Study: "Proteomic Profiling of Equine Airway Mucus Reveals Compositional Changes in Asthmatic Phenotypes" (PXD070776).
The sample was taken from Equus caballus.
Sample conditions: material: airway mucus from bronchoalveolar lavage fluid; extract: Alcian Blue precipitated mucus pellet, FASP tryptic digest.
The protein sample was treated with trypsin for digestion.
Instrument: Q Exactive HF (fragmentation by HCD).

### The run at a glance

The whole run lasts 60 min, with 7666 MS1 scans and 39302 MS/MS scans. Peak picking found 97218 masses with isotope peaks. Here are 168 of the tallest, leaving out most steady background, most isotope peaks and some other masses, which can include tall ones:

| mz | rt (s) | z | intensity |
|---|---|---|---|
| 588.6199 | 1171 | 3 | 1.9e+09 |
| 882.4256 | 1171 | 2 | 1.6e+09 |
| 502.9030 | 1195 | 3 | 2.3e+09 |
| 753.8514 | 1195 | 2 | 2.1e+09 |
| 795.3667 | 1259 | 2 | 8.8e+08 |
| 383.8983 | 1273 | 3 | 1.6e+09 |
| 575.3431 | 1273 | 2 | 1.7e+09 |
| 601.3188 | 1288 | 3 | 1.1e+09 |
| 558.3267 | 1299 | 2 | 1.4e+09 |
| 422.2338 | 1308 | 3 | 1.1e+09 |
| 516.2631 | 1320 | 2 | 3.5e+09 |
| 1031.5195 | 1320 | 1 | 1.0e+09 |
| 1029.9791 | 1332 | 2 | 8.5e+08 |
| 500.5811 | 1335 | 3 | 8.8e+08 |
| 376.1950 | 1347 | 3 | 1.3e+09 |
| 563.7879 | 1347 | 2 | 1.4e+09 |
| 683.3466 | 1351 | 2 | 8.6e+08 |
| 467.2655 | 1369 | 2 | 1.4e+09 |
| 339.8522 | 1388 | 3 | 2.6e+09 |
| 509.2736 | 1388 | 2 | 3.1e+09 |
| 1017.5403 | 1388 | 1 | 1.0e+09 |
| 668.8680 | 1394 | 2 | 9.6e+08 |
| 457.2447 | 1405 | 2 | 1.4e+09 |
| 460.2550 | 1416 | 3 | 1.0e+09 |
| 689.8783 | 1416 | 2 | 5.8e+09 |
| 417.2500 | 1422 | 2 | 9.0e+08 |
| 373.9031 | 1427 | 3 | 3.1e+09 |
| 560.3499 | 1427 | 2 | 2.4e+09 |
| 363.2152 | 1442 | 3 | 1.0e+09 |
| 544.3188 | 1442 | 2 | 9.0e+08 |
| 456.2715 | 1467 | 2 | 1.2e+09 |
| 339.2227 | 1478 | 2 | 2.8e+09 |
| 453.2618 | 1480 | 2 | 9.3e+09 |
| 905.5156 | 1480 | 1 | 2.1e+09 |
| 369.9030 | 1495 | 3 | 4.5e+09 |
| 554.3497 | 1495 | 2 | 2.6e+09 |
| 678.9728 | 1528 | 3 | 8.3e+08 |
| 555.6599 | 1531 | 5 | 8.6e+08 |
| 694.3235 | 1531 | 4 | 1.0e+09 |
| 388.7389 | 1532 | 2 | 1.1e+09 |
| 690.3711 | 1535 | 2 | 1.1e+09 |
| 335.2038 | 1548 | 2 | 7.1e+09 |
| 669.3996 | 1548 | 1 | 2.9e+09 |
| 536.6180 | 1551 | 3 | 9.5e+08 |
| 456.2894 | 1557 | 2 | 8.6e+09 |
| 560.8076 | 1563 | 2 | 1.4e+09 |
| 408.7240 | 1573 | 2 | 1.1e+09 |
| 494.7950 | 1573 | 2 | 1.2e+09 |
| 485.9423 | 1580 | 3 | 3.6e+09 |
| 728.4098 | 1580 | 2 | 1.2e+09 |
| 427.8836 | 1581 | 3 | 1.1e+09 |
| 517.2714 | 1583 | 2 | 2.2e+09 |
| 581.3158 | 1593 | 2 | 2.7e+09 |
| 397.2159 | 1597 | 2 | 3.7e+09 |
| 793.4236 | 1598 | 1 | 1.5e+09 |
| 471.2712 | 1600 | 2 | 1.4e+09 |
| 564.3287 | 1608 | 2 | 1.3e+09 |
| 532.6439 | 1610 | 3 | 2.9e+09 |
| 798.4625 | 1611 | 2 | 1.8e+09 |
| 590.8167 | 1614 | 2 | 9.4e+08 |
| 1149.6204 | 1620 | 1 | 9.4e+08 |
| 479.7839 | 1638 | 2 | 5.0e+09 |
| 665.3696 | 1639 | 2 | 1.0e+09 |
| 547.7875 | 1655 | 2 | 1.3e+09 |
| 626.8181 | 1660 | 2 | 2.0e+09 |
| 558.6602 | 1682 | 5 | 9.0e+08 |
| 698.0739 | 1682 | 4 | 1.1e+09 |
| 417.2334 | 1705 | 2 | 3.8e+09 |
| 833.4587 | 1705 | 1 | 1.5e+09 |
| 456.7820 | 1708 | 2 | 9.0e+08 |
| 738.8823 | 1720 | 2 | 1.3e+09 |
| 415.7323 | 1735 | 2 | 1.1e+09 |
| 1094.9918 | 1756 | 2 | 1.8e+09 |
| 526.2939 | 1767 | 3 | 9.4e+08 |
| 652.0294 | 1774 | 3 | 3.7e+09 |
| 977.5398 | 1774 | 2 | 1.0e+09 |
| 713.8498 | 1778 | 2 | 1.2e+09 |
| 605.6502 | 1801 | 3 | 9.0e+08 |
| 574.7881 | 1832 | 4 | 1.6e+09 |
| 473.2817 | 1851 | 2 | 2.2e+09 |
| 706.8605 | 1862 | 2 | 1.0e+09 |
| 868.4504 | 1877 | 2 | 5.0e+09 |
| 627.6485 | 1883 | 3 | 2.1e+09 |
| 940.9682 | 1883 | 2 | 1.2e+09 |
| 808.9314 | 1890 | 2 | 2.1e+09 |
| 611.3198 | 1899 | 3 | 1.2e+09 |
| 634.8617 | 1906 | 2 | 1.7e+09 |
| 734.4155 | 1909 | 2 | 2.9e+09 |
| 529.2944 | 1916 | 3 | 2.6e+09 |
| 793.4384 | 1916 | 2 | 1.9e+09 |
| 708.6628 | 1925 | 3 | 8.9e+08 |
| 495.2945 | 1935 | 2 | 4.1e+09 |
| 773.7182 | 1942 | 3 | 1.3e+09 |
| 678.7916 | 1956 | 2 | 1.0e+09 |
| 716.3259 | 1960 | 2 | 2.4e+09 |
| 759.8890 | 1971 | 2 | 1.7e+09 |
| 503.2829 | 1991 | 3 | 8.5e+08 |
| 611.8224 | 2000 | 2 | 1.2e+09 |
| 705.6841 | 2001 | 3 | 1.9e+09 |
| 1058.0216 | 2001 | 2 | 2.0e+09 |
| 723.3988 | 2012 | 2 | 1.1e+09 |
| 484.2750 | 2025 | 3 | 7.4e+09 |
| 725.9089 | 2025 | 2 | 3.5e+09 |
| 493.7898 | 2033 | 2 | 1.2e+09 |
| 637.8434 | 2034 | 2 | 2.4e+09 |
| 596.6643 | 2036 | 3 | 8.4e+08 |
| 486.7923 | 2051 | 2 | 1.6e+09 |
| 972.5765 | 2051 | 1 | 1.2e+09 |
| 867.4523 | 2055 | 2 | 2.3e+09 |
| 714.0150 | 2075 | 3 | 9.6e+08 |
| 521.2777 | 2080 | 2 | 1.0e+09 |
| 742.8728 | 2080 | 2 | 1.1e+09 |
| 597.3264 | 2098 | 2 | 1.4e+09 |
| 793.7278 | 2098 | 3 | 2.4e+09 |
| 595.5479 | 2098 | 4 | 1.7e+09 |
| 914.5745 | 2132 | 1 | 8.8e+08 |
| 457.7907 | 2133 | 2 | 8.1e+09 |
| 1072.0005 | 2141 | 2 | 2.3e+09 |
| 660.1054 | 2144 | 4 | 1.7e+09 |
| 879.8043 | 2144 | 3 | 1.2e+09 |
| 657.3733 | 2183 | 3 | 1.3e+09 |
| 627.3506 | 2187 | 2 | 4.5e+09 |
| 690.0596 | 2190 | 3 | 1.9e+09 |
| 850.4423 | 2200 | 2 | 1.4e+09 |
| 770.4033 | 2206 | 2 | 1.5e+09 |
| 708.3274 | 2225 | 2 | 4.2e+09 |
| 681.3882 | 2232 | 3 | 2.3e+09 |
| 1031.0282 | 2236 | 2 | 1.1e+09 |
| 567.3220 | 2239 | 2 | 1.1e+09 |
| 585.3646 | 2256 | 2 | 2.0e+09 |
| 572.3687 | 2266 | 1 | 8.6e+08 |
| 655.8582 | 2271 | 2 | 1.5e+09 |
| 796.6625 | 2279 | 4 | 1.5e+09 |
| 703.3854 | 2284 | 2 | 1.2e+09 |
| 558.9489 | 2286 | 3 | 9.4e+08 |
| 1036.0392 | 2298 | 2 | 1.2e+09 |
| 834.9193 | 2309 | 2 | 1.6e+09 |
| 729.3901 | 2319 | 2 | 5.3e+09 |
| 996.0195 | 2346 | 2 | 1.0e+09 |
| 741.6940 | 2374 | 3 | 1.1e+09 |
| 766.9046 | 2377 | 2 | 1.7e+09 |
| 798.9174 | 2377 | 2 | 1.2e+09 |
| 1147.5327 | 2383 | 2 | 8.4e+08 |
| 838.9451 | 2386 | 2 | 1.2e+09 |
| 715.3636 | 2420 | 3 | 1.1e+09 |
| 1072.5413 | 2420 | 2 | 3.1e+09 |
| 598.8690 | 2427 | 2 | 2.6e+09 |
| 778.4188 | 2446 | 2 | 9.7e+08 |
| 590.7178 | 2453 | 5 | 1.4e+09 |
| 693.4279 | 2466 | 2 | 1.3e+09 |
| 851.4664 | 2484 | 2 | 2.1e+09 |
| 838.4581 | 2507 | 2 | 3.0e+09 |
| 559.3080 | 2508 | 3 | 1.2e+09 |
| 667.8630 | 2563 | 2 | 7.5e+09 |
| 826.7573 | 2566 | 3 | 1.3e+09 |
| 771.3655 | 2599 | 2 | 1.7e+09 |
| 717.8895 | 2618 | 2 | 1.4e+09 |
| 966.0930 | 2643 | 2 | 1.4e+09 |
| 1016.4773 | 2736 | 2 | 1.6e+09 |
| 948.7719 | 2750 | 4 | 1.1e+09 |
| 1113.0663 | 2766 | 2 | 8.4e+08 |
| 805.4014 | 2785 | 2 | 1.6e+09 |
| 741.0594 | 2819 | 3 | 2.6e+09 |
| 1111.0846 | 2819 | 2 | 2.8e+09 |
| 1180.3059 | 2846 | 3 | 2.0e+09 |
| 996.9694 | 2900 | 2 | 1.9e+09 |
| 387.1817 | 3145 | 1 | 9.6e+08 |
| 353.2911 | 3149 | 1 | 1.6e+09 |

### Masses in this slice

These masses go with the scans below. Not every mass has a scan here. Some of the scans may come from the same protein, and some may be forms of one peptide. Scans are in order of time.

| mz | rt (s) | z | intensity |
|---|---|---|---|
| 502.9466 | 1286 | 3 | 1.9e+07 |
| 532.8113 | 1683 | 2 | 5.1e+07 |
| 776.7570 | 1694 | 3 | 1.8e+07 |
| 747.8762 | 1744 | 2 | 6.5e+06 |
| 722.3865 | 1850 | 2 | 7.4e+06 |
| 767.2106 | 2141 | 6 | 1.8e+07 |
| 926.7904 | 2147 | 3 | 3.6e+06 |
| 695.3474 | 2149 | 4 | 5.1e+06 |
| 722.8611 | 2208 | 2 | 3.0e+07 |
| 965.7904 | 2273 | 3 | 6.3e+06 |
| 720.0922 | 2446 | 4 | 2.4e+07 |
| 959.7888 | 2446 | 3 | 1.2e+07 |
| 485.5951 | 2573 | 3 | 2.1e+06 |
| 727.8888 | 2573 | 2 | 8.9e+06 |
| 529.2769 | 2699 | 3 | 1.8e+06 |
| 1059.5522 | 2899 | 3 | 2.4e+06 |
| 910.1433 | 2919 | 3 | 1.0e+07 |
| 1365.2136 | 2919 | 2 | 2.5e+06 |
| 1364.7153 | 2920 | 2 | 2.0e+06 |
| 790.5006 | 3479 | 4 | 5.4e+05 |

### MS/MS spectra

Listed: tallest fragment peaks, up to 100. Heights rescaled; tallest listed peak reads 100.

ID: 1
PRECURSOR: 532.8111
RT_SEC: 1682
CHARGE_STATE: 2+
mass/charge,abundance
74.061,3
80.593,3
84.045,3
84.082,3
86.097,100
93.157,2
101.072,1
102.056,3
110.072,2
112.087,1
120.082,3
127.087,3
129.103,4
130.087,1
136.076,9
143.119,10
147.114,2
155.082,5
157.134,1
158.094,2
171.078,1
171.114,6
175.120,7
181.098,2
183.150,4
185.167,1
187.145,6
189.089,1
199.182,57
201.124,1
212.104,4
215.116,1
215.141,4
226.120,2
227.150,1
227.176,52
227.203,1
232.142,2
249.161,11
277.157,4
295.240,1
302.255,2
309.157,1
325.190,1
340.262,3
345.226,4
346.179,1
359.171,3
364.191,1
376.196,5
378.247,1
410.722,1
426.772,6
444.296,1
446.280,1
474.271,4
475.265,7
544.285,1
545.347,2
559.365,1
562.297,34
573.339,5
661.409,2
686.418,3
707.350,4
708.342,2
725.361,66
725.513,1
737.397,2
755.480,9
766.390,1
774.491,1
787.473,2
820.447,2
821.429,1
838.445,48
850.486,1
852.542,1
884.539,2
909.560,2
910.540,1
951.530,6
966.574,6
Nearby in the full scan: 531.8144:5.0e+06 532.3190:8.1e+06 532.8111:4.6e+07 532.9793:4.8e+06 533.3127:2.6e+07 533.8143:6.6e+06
Top candidate: LLIYSVSNR (firm)
Labelled peaks: y1+ at 175.120 | y3+ at 376.196 | y4+ at 475.265 | y5+ at 562.297 | y6+ at 725.361 | y7+ at 838.445 | y8+ at 951.530 | b2+ at 227.176 | b3+ at 340.262 | y1-NH3+ at 158.094 | y3-NH3+ at 359.171 | y5-H2O+ at 544.285 | y6-H2O+ at 707.350 | y6-NH3+ at 708.342 | y7-H2O++ at 410.722 | a2+ at 199.182 | IY-CO internal at 249.161 | IY internal at 277.157 | IYS-H2O internal at 346.179 | IYS internal at 364.191 | imm L/I at 86.097 | imm R-NH3 at 112.087 | imm Y at 136.076

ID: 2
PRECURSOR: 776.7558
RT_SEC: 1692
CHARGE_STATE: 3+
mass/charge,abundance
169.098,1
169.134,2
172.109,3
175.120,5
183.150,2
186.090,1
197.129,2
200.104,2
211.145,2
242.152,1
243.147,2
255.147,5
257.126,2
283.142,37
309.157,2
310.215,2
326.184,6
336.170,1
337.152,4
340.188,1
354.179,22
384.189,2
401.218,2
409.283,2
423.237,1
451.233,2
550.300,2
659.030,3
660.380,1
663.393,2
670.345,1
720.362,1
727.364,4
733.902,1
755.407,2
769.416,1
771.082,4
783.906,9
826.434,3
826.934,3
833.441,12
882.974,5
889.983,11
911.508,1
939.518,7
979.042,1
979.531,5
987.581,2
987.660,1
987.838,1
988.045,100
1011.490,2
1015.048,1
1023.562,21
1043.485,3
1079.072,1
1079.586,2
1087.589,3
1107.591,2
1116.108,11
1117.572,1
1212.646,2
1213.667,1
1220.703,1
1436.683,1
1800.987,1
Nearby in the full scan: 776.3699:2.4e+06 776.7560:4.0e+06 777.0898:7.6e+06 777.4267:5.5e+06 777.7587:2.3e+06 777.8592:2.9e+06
Top candidate: PGQAPVLVINANNERPSGIPER (fair); PGQAPVLVIDPSNERPSGIPER (speculative)
The fragments do not clearly separate these candidates.
Labelled peaks (best match): y1+ at 175.120 | y3+ at 401.218 | y7+ at 755.407 | y8+ at 911.508 | y12++ at 670.345 | y13++ at 727.364 | y14++ at 783.906 | y15++ at 833.441 | y16++ at 889.983 | y17++ at 939.518 | y18++ at 988.045 | y19++ at 1023.562 | y20++ at 1087.589 | y21++ at 1116.108 | b3+ at 283.142 | b4+ at 354.179 | b5+ at 451.233 | b6+ at 550.300 | b7+ at 663.393 | y3-NH3+ at 384.189 | y13-NH3+ at 1436.683 | y18-H2O++ at 979.042 | y18-NH3++ at 979.531 | y19-NH3++ at 1015.048 | y20-NH3++ at 1079.072 | y21-NH3++ at 1107.591 | b4-H2O+ at 336.170 | b4-NH3+ at 337.152 | a3+ at 255.147 | a4+ at 326.184 | a5+ at 423.237 | prec-NH3+++ at 771.082 | AP internal at 169.098 | PV-CO internal at 169.134 | QA-CO internal at 172.109 | IP-CO internal at 183.150 | GQ internal at 186.090 | PV internal at 197.129 | QA internal at 200.104 | IP internal at 211.145 | GQA internal at 257.126 | PVL internal at 310.215 | IPE internal at 340.188 | PVLV internal at 409.283

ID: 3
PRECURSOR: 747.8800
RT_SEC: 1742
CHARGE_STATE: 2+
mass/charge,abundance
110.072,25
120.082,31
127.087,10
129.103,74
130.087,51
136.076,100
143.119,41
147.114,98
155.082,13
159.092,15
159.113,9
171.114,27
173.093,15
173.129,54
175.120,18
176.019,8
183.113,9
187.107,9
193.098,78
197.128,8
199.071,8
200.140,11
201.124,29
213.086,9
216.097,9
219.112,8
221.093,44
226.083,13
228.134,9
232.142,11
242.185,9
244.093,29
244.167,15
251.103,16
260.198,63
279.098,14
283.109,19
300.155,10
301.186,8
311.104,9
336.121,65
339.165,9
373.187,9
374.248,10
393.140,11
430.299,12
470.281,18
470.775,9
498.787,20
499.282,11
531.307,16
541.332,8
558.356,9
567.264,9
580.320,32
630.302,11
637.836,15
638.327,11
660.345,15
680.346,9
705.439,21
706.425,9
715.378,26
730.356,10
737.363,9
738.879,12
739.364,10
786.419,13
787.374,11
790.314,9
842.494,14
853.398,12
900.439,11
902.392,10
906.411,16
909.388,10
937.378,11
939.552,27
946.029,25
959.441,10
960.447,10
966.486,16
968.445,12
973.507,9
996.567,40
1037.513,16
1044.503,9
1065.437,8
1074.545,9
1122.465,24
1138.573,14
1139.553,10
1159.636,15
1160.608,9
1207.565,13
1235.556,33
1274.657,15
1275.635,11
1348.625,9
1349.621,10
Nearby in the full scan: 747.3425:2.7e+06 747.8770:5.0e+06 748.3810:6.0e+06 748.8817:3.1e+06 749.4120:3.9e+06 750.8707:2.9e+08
Top candidate: GYDYGPHFQGILK (firm)
Labelled peaks: y1+ at 147.114 | y2+ at 260.198 | y4+ at 430.299 | y5+ at 558.356 | y6+ at 705.439 | y7+ at 842.494 | y8+ at 939.552 | y8++ at 470.281 | y9+ at 996.567 | y9++ at 498.787 | y10+ at 1159.636 | y10++ at 580.320 | y11+ at 1274.657 | y11++ at 637.836 | b2+ at 221.093 | b3+ at 336.121 | b7+ at 790.314 | b8+ at 937.378 | b9+ at 1065.437 | b10+ at 1122.465 | b11+ at 1235.556 | b12+ at 1348.625 | y1-H2O+ at 129.103 | y1-NH3+ at 130.087 | y5-NH3+ at 541.332 | a2+ at 193.098 | a8+ at 909.388 | a11+ at 1207.565 | prec-H2O++ at 738.879 | prec-NH3++ at 739.364 | GP-CO internal at 127.087 | GI-CO internal at 143.119 | GP internal at 155.082 | GI internal at 171.114 | YD-CO internal at 251.103 | YD internal at 279.098 | imm H at 110.072 | imm F at 120.082 | imm Y at 136.076 | b12+ iso1 at 1349.621

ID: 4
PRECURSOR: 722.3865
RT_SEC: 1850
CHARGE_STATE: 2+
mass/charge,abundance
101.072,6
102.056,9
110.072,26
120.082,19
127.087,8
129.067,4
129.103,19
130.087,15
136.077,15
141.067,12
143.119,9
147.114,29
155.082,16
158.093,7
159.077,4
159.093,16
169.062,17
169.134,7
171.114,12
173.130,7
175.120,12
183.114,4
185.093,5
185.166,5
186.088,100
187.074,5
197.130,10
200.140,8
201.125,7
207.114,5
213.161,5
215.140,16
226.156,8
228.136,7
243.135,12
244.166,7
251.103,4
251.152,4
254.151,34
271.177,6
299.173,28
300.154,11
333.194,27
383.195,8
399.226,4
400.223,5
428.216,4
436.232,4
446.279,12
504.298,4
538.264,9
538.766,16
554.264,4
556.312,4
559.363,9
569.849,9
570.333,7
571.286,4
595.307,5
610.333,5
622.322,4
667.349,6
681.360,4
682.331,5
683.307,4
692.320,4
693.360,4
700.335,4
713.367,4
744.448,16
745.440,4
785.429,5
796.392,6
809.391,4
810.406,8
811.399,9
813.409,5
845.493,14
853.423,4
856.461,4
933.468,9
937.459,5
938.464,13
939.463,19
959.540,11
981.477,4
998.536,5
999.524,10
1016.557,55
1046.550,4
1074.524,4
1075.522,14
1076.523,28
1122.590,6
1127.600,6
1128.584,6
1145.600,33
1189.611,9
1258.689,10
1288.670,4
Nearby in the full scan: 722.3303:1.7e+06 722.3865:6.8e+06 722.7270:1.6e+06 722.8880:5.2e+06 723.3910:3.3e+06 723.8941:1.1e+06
Top candidate: ANLEGNTGQLLWK (firm)
Labelled peaks: y1+ at 147.114 | y2+ at 333.194 | y3+ at 446.279 | y4+ at 559.363 | y6+ at 744.448 | y7+ at 845.493 | y8+ at 959.540 | y9+ at 1016.557 | y10+ at 1145.600 | y11+ at 1258.689 | b2+ at 186.088 | b3+ at 299.173 | b4+ at 428.216 | b7+ at 700.335 | y1-H2O+ at 129.103 | y1-NH3+ at 130.087 | y9-NH3+ at 999.524 | y10-H2O+ at 1127.600 | y10-NH3+ at 1128.584 | b2-NH3+ at 169.062 | b7-NH3+ at 683.307 | b10-NH3+ at 981.477 | a2+ at 158.093 | a3+ at 271.177 | a4+ at 400.223 | TG-H2O internal at 141.067 | TG internal at 159.077 | EG internal at 187.074 | NL-CO internal at 200.140 | LE-CO internal at 215.140 | NL internal at 228.136 | LE internal at 243.135 | LEG internal at 300.154 | imm Q at 101.072 | imm E at 102.056 | imm W at 159.093

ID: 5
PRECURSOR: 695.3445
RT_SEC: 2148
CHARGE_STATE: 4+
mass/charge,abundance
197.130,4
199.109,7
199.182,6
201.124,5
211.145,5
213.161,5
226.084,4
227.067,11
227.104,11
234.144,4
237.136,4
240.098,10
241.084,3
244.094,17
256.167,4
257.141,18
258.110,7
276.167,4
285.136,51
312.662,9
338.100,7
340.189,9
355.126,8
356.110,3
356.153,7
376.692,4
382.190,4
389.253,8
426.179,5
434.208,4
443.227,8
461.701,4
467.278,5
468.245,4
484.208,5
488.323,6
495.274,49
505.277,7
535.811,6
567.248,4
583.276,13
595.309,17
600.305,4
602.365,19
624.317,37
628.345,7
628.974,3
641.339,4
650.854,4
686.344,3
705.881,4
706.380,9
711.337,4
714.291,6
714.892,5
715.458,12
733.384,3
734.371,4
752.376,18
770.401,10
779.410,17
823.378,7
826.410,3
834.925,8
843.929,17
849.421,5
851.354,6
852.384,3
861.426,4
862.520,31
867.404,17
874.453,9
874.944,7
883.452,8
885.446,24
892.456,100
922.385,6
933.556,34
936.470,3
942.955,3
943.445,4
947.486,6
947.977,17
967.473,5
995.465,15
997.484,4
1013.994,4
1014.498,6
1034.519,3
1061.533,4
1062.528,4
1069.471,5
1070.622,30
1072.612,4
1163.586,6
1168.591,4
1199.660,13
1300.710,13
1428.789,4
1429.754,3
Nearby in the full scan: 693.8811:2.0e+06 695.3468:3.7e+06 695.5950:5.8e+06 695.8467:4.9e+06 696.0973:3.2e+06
Top candidate: HFPLEQDQPEEQTEHAFINVLTR (firm)
Labelled peaks: y2+ at 276.167 | y3+ at 389.253 | y4+ at 488.323 | y5+ at 602.365 | y7+ at 862.520 | y8+ at 933.556 | y8++ at 467.278 | y9+ at 1070.622 | y9++ at 535.811 | y10+ at 1199.660 | y11+ at 1300.710 | y11++ at 650.854 | y12++ at 714.892 | y13++ at 779.410 | y14++ at 843.929 | y15++ at 892.456 | y15+++ at 595.309 | y17++ at 1013.994 | b2+ at 285.136 | b3+ at 382.190 | b4+ at 495.274 | b5+ at 624.317 | b5++ at 312.662 | b6+ at 752.376 | b6++ at 376.692 | b7+ at 867.404 | b7++ at 434.208 | b8+ at 995.465 | y12-H2O++ at 705.881 | y12-NH3++ at 706.380 | y13-H2O++ at 770.401 | y14-H2O++ at 834.925 | y15-H2O++ at 883.452 | y16-H2O++ at 947.486 | y16-NH3++ at 947.977 | b6-H2O+ at 734.371 | a2+ at 257.141 | a8+ at 967.473 | PE-CO internal at 199.109 | PL internal at 211.145 | VL internal at 213.161 | PE internal at 227.104 | EQ-H2O internal at 240.098 | QD internal at 244.094 | EQ internal at 258.110 | PLE internal at 340.189 | PLEQ internal at 468.245 | QPEE internal at 484.208 | PLEQD internal at 583.276 | PLEQDQ internal at 711.337 | y17++ iso1 at 1014.498

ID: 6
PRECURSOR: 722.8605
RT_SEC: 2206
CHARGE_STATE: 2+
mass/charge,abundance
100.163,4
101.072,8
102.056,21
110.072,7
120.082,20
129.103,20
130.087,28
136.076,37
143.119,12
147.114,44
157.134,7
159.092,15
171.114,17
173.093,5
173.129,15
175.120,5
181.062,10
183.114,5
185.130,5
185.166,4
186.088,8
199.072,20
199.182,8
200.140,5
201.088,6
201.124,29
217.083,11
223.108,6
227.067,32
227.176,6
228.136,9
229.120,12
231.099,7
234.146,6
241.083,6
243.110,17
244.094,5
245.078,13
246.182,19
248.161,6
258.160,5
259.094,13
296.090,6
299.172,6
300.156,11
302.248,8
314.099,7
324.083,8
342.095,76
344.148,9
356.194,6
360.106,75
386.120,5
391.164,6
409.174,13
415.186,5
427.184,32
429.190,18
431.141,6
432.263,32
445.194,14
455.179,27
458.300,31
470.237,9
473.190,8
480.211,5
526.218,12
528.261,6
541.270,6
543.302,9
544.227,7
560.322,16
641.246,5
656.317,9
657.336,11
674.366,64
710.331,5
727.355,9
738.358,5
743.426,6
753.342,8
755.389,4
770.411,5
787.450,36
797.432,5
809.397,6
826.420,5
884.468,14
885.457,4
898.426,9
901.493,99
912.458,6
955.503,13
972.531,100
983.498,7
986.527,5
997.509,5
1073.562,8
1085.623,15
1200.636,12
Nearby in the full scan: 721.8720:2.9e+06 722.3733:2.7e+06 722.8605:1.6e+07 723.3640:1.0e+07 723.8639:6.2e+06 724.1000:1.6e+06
Top candidate: EDDLANINQWVK (firm)
Labelled peaks: y1+ at 147.114 | y2+ at 246.182 | y3+ at 432.263 | y4+ at 560.322 | y5+ at 674.366 | y6+ at 787.450 | y7+ at 901.493 | y8+ at 972.531 | y9+ at 1085.623 | y10+ at 1200.636 | b2+ at 245.078 | b3+ at 360.106 | b4+ at 473.190 | b5+ at 544.227 | y1-H2O+ at 129.103 | y1-NH3+ at 130.087 | y5-NH3+ at 657.336 | y7-NH3+ at 884.468 | y8-NH3+ at 955.503 | b2-H2O+ at 227.067 | b3-H2O+ at 342.095 | b4-H2O+ at 455.179 | b5-H2O+ at 526.218 | b6-NH3+ at 641.246 | b7-H2O+ at 753.342 | a1+ at 102.056 | a2+ at 217.083 | a4+ at 445.194 | LA-CO internal at 157.134 | LA internal at 185.130 | AN internal at 186.088 | NI-CO internal at 200.140 | DL-CO internal at 201.124 | NI internal at 228.136 | DL internal at 229.120 | NQ internal at 243.110 | LAN internal at 299.172 | DLA internal at 300.156 | DDL internal at 344.148 | INQ internal at 356.194 | DDLA internal at 415.186 | NQW internal at 429.190 | NINQ internal at 470.237 | NQWV internal at 528.261 | imm Q at 101.072 | imm W at 159.092

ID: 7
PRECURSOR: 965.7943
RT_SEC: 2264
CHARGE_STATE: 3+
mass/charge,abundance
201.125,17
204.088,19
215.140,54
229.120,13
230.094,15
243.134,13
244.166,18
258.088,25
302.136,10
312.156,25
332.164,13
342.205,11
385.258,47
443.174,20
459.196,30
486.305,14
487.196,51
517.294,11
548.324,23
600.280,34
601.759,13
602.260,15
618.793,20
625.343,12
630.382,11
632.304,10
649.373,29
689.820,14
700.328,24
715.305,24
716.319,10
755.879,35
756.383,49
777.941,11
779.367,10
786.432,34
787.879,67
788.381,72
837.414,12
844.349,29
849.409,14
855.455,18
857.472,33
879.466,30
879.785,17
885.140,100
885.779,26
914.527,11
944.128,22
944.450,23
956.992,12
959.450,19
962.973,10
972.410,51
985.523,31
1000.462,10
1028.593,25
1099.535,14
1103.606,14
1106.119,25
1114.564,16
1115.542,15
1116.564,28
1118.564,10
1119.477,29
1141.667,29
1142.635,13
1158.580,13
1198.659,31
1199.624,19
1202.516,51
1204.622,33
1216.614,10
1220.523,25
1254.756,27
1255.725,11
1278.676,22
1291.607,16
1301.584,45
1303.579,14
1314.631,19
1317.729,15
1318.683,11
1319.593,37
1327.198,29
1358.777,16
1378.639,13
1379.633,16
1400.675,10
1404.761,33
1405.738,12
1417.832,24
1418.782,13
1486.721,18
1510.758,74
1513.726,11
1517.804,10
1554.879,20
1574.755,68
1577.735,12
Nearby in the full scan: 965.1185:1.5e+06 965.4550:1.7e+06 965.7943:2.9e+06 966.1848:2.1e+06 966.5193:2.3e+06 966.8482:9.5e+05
Top candidate: DSFHLDEQFTVPVDM(+15.99)MQAHTYPLR selected as M+2 (good); DSFHLDEQFTVPVDMM(+15.99)QAHTYPLR selected as M+2 (speculative)
These differ only in where the modification sits.
Labelled peaks (best match): y3+ at 385.258 | y4+ at 548.324 | y5+ at 649.373 | y6+ at 786.432 | y7+ at 857.472 | y8+ at 985.523 | y9+ at 1116.564 | y10++ at 632.304 | y11+ at 1378.639 | y11++ at 689.820 | y13+ at 1574.755 | y13++ at 787.879 | y14++ at 837.414 | b4+ at 487.196 | b5+ at 600.280 | b6+ at 715.305 | b7+ at 844.349 | b8+ at 972.410 | b9+ at 1119.477 | b10+ at 1220.523 | b11+ at 1319.593 | b22++ at 1303.579 | y9-NH3+ at 1099.535 | y11-CH4SO+ at 1314.631 | y13-CH4SO+ at 1510.758 | y13-CH4SO++ at 755.879 | y13-NH3++ at 779.367 | b10-H2O+ at 1202.516 | b10-H2O++ at 601.759 | b10-NH3++ at 602.260 | b11-H2O+ at 1301.584 | a11+ at 1291.607 | prec-NH3+++ at 959.450 | PVD internal at 312.156 | PVDM(+15.99) internal at 459.196 | y13-CH4SO++ iso1 at 756.383 | y13++ iso1 at 788.381 | y11+ iso1 at 1379.633

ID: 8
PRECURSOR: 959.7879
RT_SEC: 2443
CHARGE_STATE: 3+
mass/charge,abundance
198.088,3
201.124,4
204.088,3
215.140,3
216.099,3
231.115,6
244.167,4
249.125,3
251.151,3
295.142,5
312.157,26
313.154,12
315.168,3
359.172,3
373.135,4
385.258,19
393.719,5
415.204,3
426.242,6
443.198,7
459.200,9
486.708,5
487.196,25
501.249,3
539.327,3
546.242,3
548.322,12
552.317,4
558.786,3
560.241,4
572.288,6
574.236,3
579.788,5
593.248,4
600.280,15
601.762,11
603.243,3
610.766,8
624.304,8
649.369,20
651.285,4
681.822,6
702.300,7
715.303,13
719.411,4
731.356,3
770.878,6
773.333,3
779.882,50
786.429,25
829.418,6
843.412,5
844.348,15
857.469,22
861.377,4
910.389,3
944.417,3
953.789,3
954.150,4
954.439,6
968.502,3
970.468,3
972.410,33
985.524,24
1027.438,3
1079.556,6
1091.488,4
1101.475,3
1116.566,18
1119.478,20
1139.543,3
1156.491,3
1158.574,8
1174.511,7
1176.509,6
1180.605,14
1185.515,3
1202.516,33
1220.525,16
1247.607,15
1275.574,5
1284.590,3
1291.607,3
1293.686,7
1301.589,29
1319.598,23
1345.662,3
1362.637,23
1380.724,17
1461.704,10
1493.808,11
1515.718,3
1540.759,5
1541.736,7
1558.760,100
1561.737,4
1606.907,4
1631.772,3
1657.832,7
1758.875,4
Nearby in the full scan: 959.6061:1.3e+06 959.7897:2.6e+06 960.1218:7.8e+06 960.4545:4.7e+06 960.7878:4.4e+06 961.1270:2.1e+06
Top candidate: DSFHLDEQFTVPVDMMQAHTYPLR (firm)
Labelled peaks: y3+ at 385.258 | y4+ at 548.322 | y5+ at 649.369 | y6+ at 786.429 | y6++ at 393.719 | y7+ at 857.469 | y8+ at 985.524 | y9+ at 1116.566 | y9++ at 558.786 | y10+ at 1247.607 | y10++ at 624.304 | y11+ at 1362.637 | y11++ at 681.822 | y12+ at 1461.704 | y12++ at 731.356 | y13+ at 1558.760 | y13++ at 779.882 | y14+ at 1657.832 | y14++ at 829.418 | y15+ at 1758.875 | y19++ at 1139.543 | y21+++ at 843.412 | b4+ at 487.196 | b5+ at 600.280 | b6+ at 715.303 | b7+ at 844.348 | b8+ at 972.410 | b8++ at 486.708 | b9+ at 1119.478 | b9++ at 560.241 | b10+ at 1220.525 | b10++ at 610.766 | b11+ at 1319.598 | b13+ at 1515.718 | y8-NH3+ at 968.502 | y13-H2O+ at 1540.759 | y13-NH3+ at 1541.736 | y13-H2O++ at 770.878 | b9-H2O+ at 1101.475 | b10-H2O+ at 1202.516 | b10-H2O++ at 601.762 | b11-H2O+ at 1301.589 | a4+ at 459.200 | a5+ at 572.288 | a8+ at 944.417 | a9+ at 1091.488 | a11+ at 1291.607 | prec-H2O+++ at 953.789 | TV internal at 201.124 | FT-H2O internal at 231.115 | FT internal at 249.125 | HL internal at 251.151 | PVD internal at 312.157 | DEQ internal at 373.135 | PVDM internal at 443.198 | PVDMM internal at 574.236 | PVDMMQ internal at 702.300

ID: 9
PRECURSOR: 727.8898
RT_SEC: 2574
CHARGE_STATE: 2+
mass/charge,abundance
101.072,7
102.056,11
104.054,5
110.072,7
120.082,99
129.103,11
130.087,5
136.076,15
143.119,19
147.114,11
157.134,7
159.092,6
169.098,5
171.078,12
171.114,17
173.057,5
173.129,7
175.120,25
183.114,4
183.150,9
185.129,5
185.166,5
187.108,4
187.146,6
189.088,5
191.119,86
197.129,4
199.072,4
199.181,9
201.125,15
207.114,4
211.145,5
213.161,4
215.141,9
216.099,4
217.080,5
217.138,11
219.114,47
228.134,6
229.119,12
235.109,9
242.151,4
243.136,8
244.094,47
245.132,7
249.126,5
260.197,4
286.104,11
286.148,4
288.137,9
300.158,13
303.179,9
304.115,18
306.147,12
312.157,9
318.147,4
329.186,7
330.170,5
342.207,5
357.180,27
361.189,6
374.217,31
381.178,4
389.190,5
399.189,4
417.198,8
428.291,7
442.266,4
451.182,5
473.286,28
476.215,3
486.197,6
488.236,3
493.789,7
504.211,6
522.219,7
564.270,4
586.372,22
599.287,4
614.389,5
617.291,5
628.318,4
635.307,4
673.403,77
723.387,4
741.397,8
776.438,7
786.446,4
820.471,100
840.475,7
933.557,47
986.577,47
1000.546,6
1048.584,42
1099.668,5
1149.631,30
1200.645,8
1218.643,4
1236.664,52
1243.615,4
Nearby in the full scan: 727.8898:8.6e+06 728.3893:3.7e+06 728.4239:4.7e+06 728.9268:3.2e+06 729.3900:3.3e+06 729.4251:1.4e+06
Top candidate: AFSTDLFSLVAQR (firm)
Labelled peaks: y1+ at 175.120 | y2+ at 303.179 | y3+ at 374.217 | y4+ at 473.286 | y5+ at 586.372 | y6+ at 673.403 | y7+ at 820.471 | y8+ at 933.557 | y9+ at 1048.584 | y10+ at 1149.631 | y11+ at 1236.664 | b2+ at 219.114 | b3+ at 306.147 | b5+ at 522.219 | b6+ at 635.307 | y11-H2O+ at 1218.643 | b3-H2O+ at 288.137 | b5-H2O+ at 504.211 | b6-H2O+ at 617.291 | a2+ at 191.119 | VA-CO internal at 143.119 | ST-H2O internal at 171.078 | VA internal at 171.114 | SL-CO internal at 173.129 | SL-H2O internal at 183.114 | LV-CO internal at 185.166 | ST internal at 189.088 | SL internal at 201.125 | FS-CO internal at 207.114 | LV internal at 213.161 | DL internal at 229.119 | FS internal at 235.109 | STD-H2O internal at 286.104 | STD internal at 304.115 | TDL-H2O internal at 312.157 | TDL internal at 330.170 | STDL internal at 417.198 | FSTD internal at 451.182 | imm Q at 101.072 | imm F at 120.082

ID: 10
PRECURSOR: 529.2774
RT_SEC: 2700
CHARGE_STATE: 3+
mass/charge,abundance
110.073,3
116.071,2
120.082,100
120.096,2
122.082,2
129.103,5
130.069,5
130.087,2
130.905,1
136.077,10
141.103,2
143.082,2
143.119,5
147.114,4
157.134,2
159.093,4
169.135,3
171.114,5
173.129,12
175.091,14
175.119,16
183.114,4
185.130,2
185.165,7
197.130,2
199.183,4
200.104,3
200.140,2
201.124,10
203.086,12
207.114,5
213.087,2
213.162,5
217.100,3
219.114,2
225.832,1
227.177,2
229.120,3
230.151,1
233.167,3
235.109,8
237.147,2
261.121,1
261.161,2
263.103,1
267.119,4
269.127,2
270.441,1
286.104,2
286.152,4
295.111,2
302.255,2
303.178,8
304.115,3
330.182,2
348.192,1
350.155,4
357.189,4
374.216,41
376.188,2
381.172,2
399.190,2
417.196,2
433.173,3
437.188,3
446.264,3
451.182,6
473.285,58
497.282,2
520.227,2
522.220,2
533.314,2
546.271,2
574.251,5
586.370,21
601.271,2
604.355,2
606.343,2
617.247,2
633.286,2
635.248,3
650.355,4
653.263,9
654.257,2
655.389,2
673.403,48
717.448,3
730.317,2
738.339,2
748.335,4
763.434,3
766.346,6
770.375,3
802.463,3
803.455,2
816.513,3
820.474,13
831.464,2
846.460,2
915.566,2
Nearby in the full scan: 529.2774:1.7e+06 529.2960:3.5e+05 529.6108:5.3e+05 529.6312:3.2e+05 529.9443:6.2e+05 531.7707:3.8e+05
Relative to scan 9, this peptide measures about 131.05 Da heavier. Shared peaks include scan 9's y1+, y2+, y3+, y4+, y5+, y6+ and y7+. Shifted by that mass: that scan's b2+ to 350.155 (b3+ here), b3+ to 437.188 (b4+ here), b5+ to 653.263 (b6+ here), b6+ to 766.346 (b7+ here).
Top candidate: MAFSTDLFSLVAQR (firm)
Labelled peaks: y1+ at 175.119 | y2+ at 303.178 | y3+ at 374.216 | y4+ at 473.285 | y4++ at 237.147 | y5+ at 586.370 | y6+ at 673.403 | y7+ at 820.474 | b2+ at 203.086 | b3+ at 350.155 | b4+ at 437.188 | b6+ at 653.263 | b7+ at 766.346 | y2-NH3+ at 286.152 | y3-NH3+ at 357.189 | y6-H2O+ at 655.389 | y7-H2O+ at 802.463 | b5-H2O+ at 520.227 | b6-H2O+ at 635.248 | b7-H2O+ at 748.335 | a2+ at 175.091 | VA-CO internal at 143.119 | VA internal at 171.114 | SL-CO internal at 173.129 | SL-H2O internal at 183.114 | LV-CO internal at 185.165 | AQ internal at 200.104 | SL internal at 201.124 | FS-CO internal at 207.114 | LV internal at 213.162 | FS-H2O internal at 217.100 | AF internal at 219.114 | DL internal at 229.120 | LF-CO internal at 233.167 | FS internal at 235.109 | LF internal at 261.161 | STD-H2O internal at 286.104 | STD internal at 304.115 | LFS-H2O internal at 330.182 | LFS internal at 348.192 | DLF internal at 376.188 | FSTD internal at 451.182 | imm F at 120.082

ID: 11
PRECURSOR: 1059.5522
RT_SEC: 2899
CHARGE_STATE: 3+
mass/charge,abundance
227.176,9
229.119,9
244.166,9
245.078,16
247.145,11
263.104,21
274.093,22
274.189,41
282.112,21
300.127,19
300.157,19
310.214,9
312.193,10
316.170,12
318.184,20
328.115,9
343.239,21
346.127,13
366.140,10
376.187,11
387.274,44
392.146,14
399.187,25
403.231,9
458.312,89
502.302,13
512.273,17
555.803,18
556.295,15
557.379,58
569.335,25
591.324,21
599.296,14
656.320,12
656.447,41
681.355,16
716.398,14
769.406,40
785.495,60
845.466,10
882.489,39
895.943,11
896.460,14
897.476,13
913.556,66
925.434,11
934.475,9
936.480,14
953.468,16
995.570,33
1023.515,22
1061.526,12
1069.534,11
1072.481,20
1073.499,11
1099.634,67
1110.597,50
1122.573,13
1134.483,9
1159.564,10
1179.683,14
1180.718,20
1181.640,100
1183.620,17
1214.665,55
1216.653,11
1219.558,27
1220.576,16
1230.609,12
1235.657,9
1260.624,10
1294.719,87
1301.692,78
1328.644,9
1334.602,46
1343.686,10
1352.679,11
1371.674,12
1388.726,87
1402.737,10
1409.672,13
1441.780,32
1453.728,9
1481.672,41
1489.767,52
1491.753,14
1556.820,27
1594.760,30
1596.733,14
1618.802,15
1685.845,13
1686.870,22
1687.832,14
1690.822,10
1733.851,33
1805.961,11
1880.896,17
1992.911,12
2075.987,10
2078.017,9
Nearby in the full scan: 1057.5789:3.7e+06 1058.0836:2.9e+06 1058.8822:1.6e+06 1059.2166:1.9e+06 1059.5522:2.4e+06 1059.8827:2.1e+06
Top candidate: NVTFHGILLDALFDETSSDWQEVVALVR selected as M+2 (firm)
Labelled peaks: y2+ at 274.189 | y3+ at 387.274 | y4+ at 458.312 | y5+ at 557.379 | y6+ at 656.447 | y7+ at 785.495 | y8+ at 913.556 | y9+ at 1099.634 | y10+ at 1214.665 | y11+ at 1301.692 | y12+ at 1388.726 | y13+ at 1489.767 | y14+ at 1618.802 | y15+ at 1733.851 | y16+ at 1880.896 | b5+ at 599.296 | b5++ at 300.157 | b6+ at 656.320 | b7+ at 769.406 | b8+ at 882.489 | b9+ at 995.570 | b10+ at 1110.597 | b10++ at 555.803 | b11+ at 1181.640 | b11++ at 591.324 | b12+ at 1294.719 | b13+ at 1441.780 | b14+ at 1556.820 | b15+ at 1685.845 | b19+ at 2075.987 | b27-H2O++ at 1491.753 | IL internal at 227.176 | LD internal at 229.119 | DE internal at 245.078 | FD internal at 263.104 | DET-H2O internal at 328.115 | DET internal at 346.127 | LFD internal at 376.187 | FDE internal at 392.146

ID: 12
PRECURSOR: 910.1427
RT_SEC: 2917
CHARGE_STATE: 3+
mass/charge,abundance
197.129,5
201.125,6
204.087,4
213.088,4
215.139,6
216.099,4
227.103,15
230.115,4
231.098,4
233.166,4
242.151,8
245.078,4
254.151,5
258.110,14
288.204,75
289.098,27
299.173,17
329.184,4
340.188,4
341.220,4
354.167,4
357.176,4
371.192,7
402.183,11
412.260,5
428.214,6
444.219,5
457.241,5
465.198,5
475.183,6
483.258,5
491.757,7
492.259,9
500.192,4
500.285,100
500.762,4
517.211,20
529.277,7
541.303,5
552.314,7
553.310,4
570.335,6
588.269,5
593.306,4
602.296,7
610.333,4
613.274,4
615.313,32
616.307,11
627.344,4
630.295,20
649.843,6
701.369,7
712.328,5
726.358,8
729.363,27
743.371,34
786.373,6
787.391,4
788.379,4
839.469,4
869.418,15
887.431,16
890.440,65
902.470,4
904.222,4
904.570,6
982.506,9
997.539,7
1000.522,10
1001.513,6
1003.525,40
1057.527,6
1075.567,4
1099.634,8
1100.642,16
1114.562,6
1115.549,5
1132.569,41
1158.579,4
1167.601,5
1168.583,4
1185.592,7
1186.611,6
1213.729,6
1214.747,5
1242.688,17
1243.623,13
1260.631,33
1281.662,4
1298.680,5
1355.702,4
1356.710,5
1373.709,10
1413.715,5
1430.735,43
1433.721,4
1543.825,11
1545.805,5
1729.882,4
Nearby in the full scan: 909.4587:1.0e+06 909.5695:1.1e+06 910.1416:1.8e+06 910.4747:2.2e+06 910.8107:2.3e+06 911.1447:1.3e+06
Top candidate: C(+57.02)QLDLVGTLGQLGLQELFQDPDLR (firm)
Labelled peaks: y2+ at 288.204 | y4+ at 500.285 | y5+ at 615.313 | y6+ at 743.371 | y7+ at 890.440 | y8+ at 1003.525 | y9+ at 1132.569 | y10+ at 1260.631 | y11+ at 1373.709 | y12+ at 1430.735 | y13+ at 1543.825 | b2+ at 289.098 | b3+ at 402.183 | b4+ at 517.211 | b5+ at 630.295 | b6+ at 729.363 | b8+ at 887.431 | b9+ at 1000.522 | b10+ at 1057.527 | b11+ at 1185.592 | b12+ at 1298.680 | b13+ at 1355.702 | y4-NH3+ at 483.258 | y9-H2O+ at 1114.562 | y9-NH3+ at 1115.549 | y12-NH3+ at 1413.715 | b5-NH3+ at 613.274 | b6-NH3+ at 712.328 | b8-H2O+ at 869.418 | b9-H2O+ at 982.506 | b11-H2O+ at 1167.601 | b11-NH3+ at 1168.583 | b12-NH3+ at 1281.662 | a5+ at 602.296 | a6+ at 701.369 | TL-H2O internal at 197.129 | DP internal at 213.088 | TL internal at 215.139 | QE-CO internal at 230.115 | QL internal at 242.151 | QE internal at 258.110 | LGQ internal at 299.173 | GTLG internal at 329.184 | QLD internal at 357.176 | LQE internal at 371.192 | LGQL internal at 412.260 | GLQE internal at 428.214 | b13+ iso1 at 1356.710

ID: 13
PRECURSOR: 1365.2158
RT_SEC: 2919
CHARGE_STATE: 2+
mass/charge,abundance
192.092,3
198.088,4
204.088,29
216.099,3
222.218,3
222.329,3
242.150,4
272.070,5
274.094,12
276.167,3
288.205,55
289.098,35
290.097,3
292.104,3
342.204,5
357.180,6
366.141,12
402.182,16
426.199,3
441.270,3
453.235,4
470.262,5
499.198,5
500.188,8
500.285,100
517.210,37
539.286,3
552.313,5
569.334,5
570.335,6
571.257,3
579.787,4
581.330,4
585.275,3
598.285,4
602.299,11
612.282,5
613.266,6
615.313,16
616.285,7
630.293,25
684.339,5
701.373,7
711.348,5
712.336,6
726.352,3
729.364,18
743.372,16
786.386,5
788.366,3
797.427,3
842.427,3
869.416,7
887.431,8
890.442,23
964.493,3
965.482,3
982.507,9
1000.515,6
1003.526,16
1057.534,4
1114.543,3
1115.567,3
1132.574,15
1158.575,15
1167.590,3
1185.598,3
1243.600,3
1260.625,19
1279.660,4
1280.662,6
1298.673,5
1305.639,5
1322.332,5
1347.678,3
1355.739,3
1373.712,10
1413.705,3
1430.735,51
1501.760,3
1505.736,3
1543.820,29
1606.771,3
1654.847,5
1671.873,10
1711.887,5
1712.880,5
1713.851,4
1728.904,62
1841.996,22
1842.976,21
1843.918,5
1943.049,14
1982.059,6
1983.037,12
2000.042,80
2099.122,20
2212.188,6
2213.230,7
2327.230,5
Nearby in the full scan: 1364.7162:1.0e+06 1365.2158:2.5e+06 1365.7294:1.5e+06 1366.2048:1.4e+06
Top candidate: C(+57.02)QLDLVGTLGQLGLQELFQDPDLR selected as M+1 (firm)
Labelled peaks: y2+ at 288.205 | y4+ at 500.285 | y5+ at 615.313 | y6+ at 743.372 | y7+ at 890.442 | y8+ at 1003.526 | y9+ at 1132.574 | y10+ at 1260.625 | y11+ at 1373.712 | y12+ at 1430.735 | y13+ at 1543.820 | y14+ at 1671.873 | y15+ at 1728.904 | y16+ at 1841.996 | y17+ at 1943.049 | y18+ at 2000.042 | y19+ at 2099.122 | y21+ at 2327.230 | b2+ at 289.098 | b3+ at 402.182 | b4+ at 517.210 | b5+ at 630.293 | b6+ at 729.364 | b7+ at 786.386 | b8+ at 887.431 | b9+ at 1000.515 | b10+ at 1057.534 | b11+ at 1185.598 | b12+ at 1298.673 | y5-NH3+ at 598.285 | y6-NH3+ at 726.352 | y10-NH3+ at 1243.600 | y12-NH3+ at 1413.705 | y14-NH3+ at 1654.847 | y15-NH3+ at 1711.887 | y18-H2O+ at 1982.059 | y18-NH3+ at 1983.037 | b2-NH3+ at 272.070 | b4-H2O+ at 499.198 | b4-NH3+ at 500.188 | b5-H2O+ at 612.282 | b5-NH3+ at 613.266 | b6-H2O+ at 711.348 | b6-NH3+ at 712.336 | b8-H2O+ at 869.416 | b9-H2O+ at 982.507 | b11-H2O+ at 1167.590 | b12-H2O+ at 1280.662 | a5+ at 602.299 | a6+ at 701.373 | QL internal at 242.150 | LDL internal at 342.204 | QLD internal at 357.180 | LDLV internal at 441.270 | QLDL internal at 470.262 | y15-NH3+ iso1 at 1712.880

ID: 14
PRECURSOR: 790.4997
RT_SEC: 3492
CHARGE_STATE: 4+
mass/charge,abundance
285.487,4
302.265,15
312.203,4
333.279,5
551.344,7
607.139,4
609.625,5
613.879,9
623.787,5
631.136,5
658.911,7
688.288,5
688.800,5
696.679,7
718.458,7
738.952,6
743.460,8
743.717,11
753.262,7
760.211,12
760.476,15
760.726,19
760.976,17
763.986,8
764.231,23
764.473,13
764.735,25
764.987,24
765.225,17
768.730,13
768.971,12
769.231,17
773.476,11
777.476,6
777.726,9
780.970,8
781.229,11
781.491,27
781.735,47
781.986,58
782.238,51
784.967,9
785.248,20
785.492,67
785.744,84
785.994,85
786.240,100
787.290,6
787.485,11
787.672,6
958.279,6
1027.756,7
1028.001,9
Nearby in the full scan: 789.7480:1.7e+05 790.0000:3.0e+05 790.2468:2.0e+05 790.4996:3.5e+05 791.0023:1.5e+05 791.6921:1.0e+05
Top candidate: unassigned

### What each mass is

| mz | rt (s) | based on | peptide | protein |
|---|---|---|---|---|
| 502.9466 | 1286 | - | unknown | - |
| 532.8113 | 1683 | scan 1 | LLIYSVSNR | Ig-like domain-containing protein (A0A3Q2H839) |
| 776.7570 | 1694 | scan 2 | PGQAPVLVINANNERPSGIPER (uncertain) | - |
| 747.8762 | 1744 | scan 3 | GYDYGPHFQGILK | FASN |
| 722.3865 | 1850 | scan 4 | ANLEGNTGQLLWK | FASN |
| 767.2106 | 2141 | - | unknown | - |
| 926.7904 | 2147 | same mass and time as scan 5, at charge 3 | HFPLEQDQPEEQTEHAFINVLTR | FASN |
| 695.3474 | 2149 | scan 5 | HFPLEQDQPEEQTEHAFINVLTR | FASN |
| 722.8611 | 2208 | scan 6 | EDDLANINQWVK | SERPINF2 |
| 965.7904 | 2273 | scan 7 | DSFHLDEQFTVPVDM(+15.99)MQAHTYPLR selected as M+2 (site uncertain) | SERPINF2 |
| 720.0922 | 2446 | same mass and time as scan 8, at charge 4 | DSFHLDEQFTVPVDMMQAHTYPLR | SERPINF2 |
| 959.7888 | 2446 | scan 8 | DSFHLDEQFTVPVDMMQAHTYPLR | SERPINF2 |
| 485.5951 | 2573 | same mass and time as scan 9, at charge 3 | AFSTDLFSLVAQR | SERPINF2 |
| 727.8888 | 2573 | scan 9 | AFSTDLFSLVAQR | SERPINF2 |
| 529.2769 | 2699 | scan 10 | MAFSTDLFSLVAQR | SERPINF2 |
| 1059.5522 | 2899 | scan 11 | NVTFHGILLDALFDETSSDWQEVVALVR selected as M+2 | FASN |
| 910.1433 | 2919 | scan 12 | C(+57.02)QLDLVGTLGQLGLQELFQDPDLR | SERPINF2 |
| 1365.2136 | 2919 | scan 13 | C(+57.02)QLDLVGTLGQLGLQELFQDPDLR selected as M+1 | SERPINF2 |
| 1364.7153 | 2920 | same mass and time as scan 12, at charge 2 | C(+57.02)QLDLVGTLGQLGLQELFQDPDLR | SERPINF2 |
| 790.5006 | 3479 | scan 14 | unknown | - |

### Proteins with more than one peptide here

- Scans 3, 4, 5 and 11: 4 peptides of Fatty acid synthase (FASN, F7DDN1). These scans cover residues 1080-1105, 1598-1620 and 1870-1897 of its 2594 residues.
- Scans 6, 7, 8, 9, 10, 12 and 13: 5 peptides of Serpin family F member 2 (SERPINF2, A0A9L0TER8). These scans cover residues 151-164, 262-273, 317-340 and 407-430 of its 555 residues.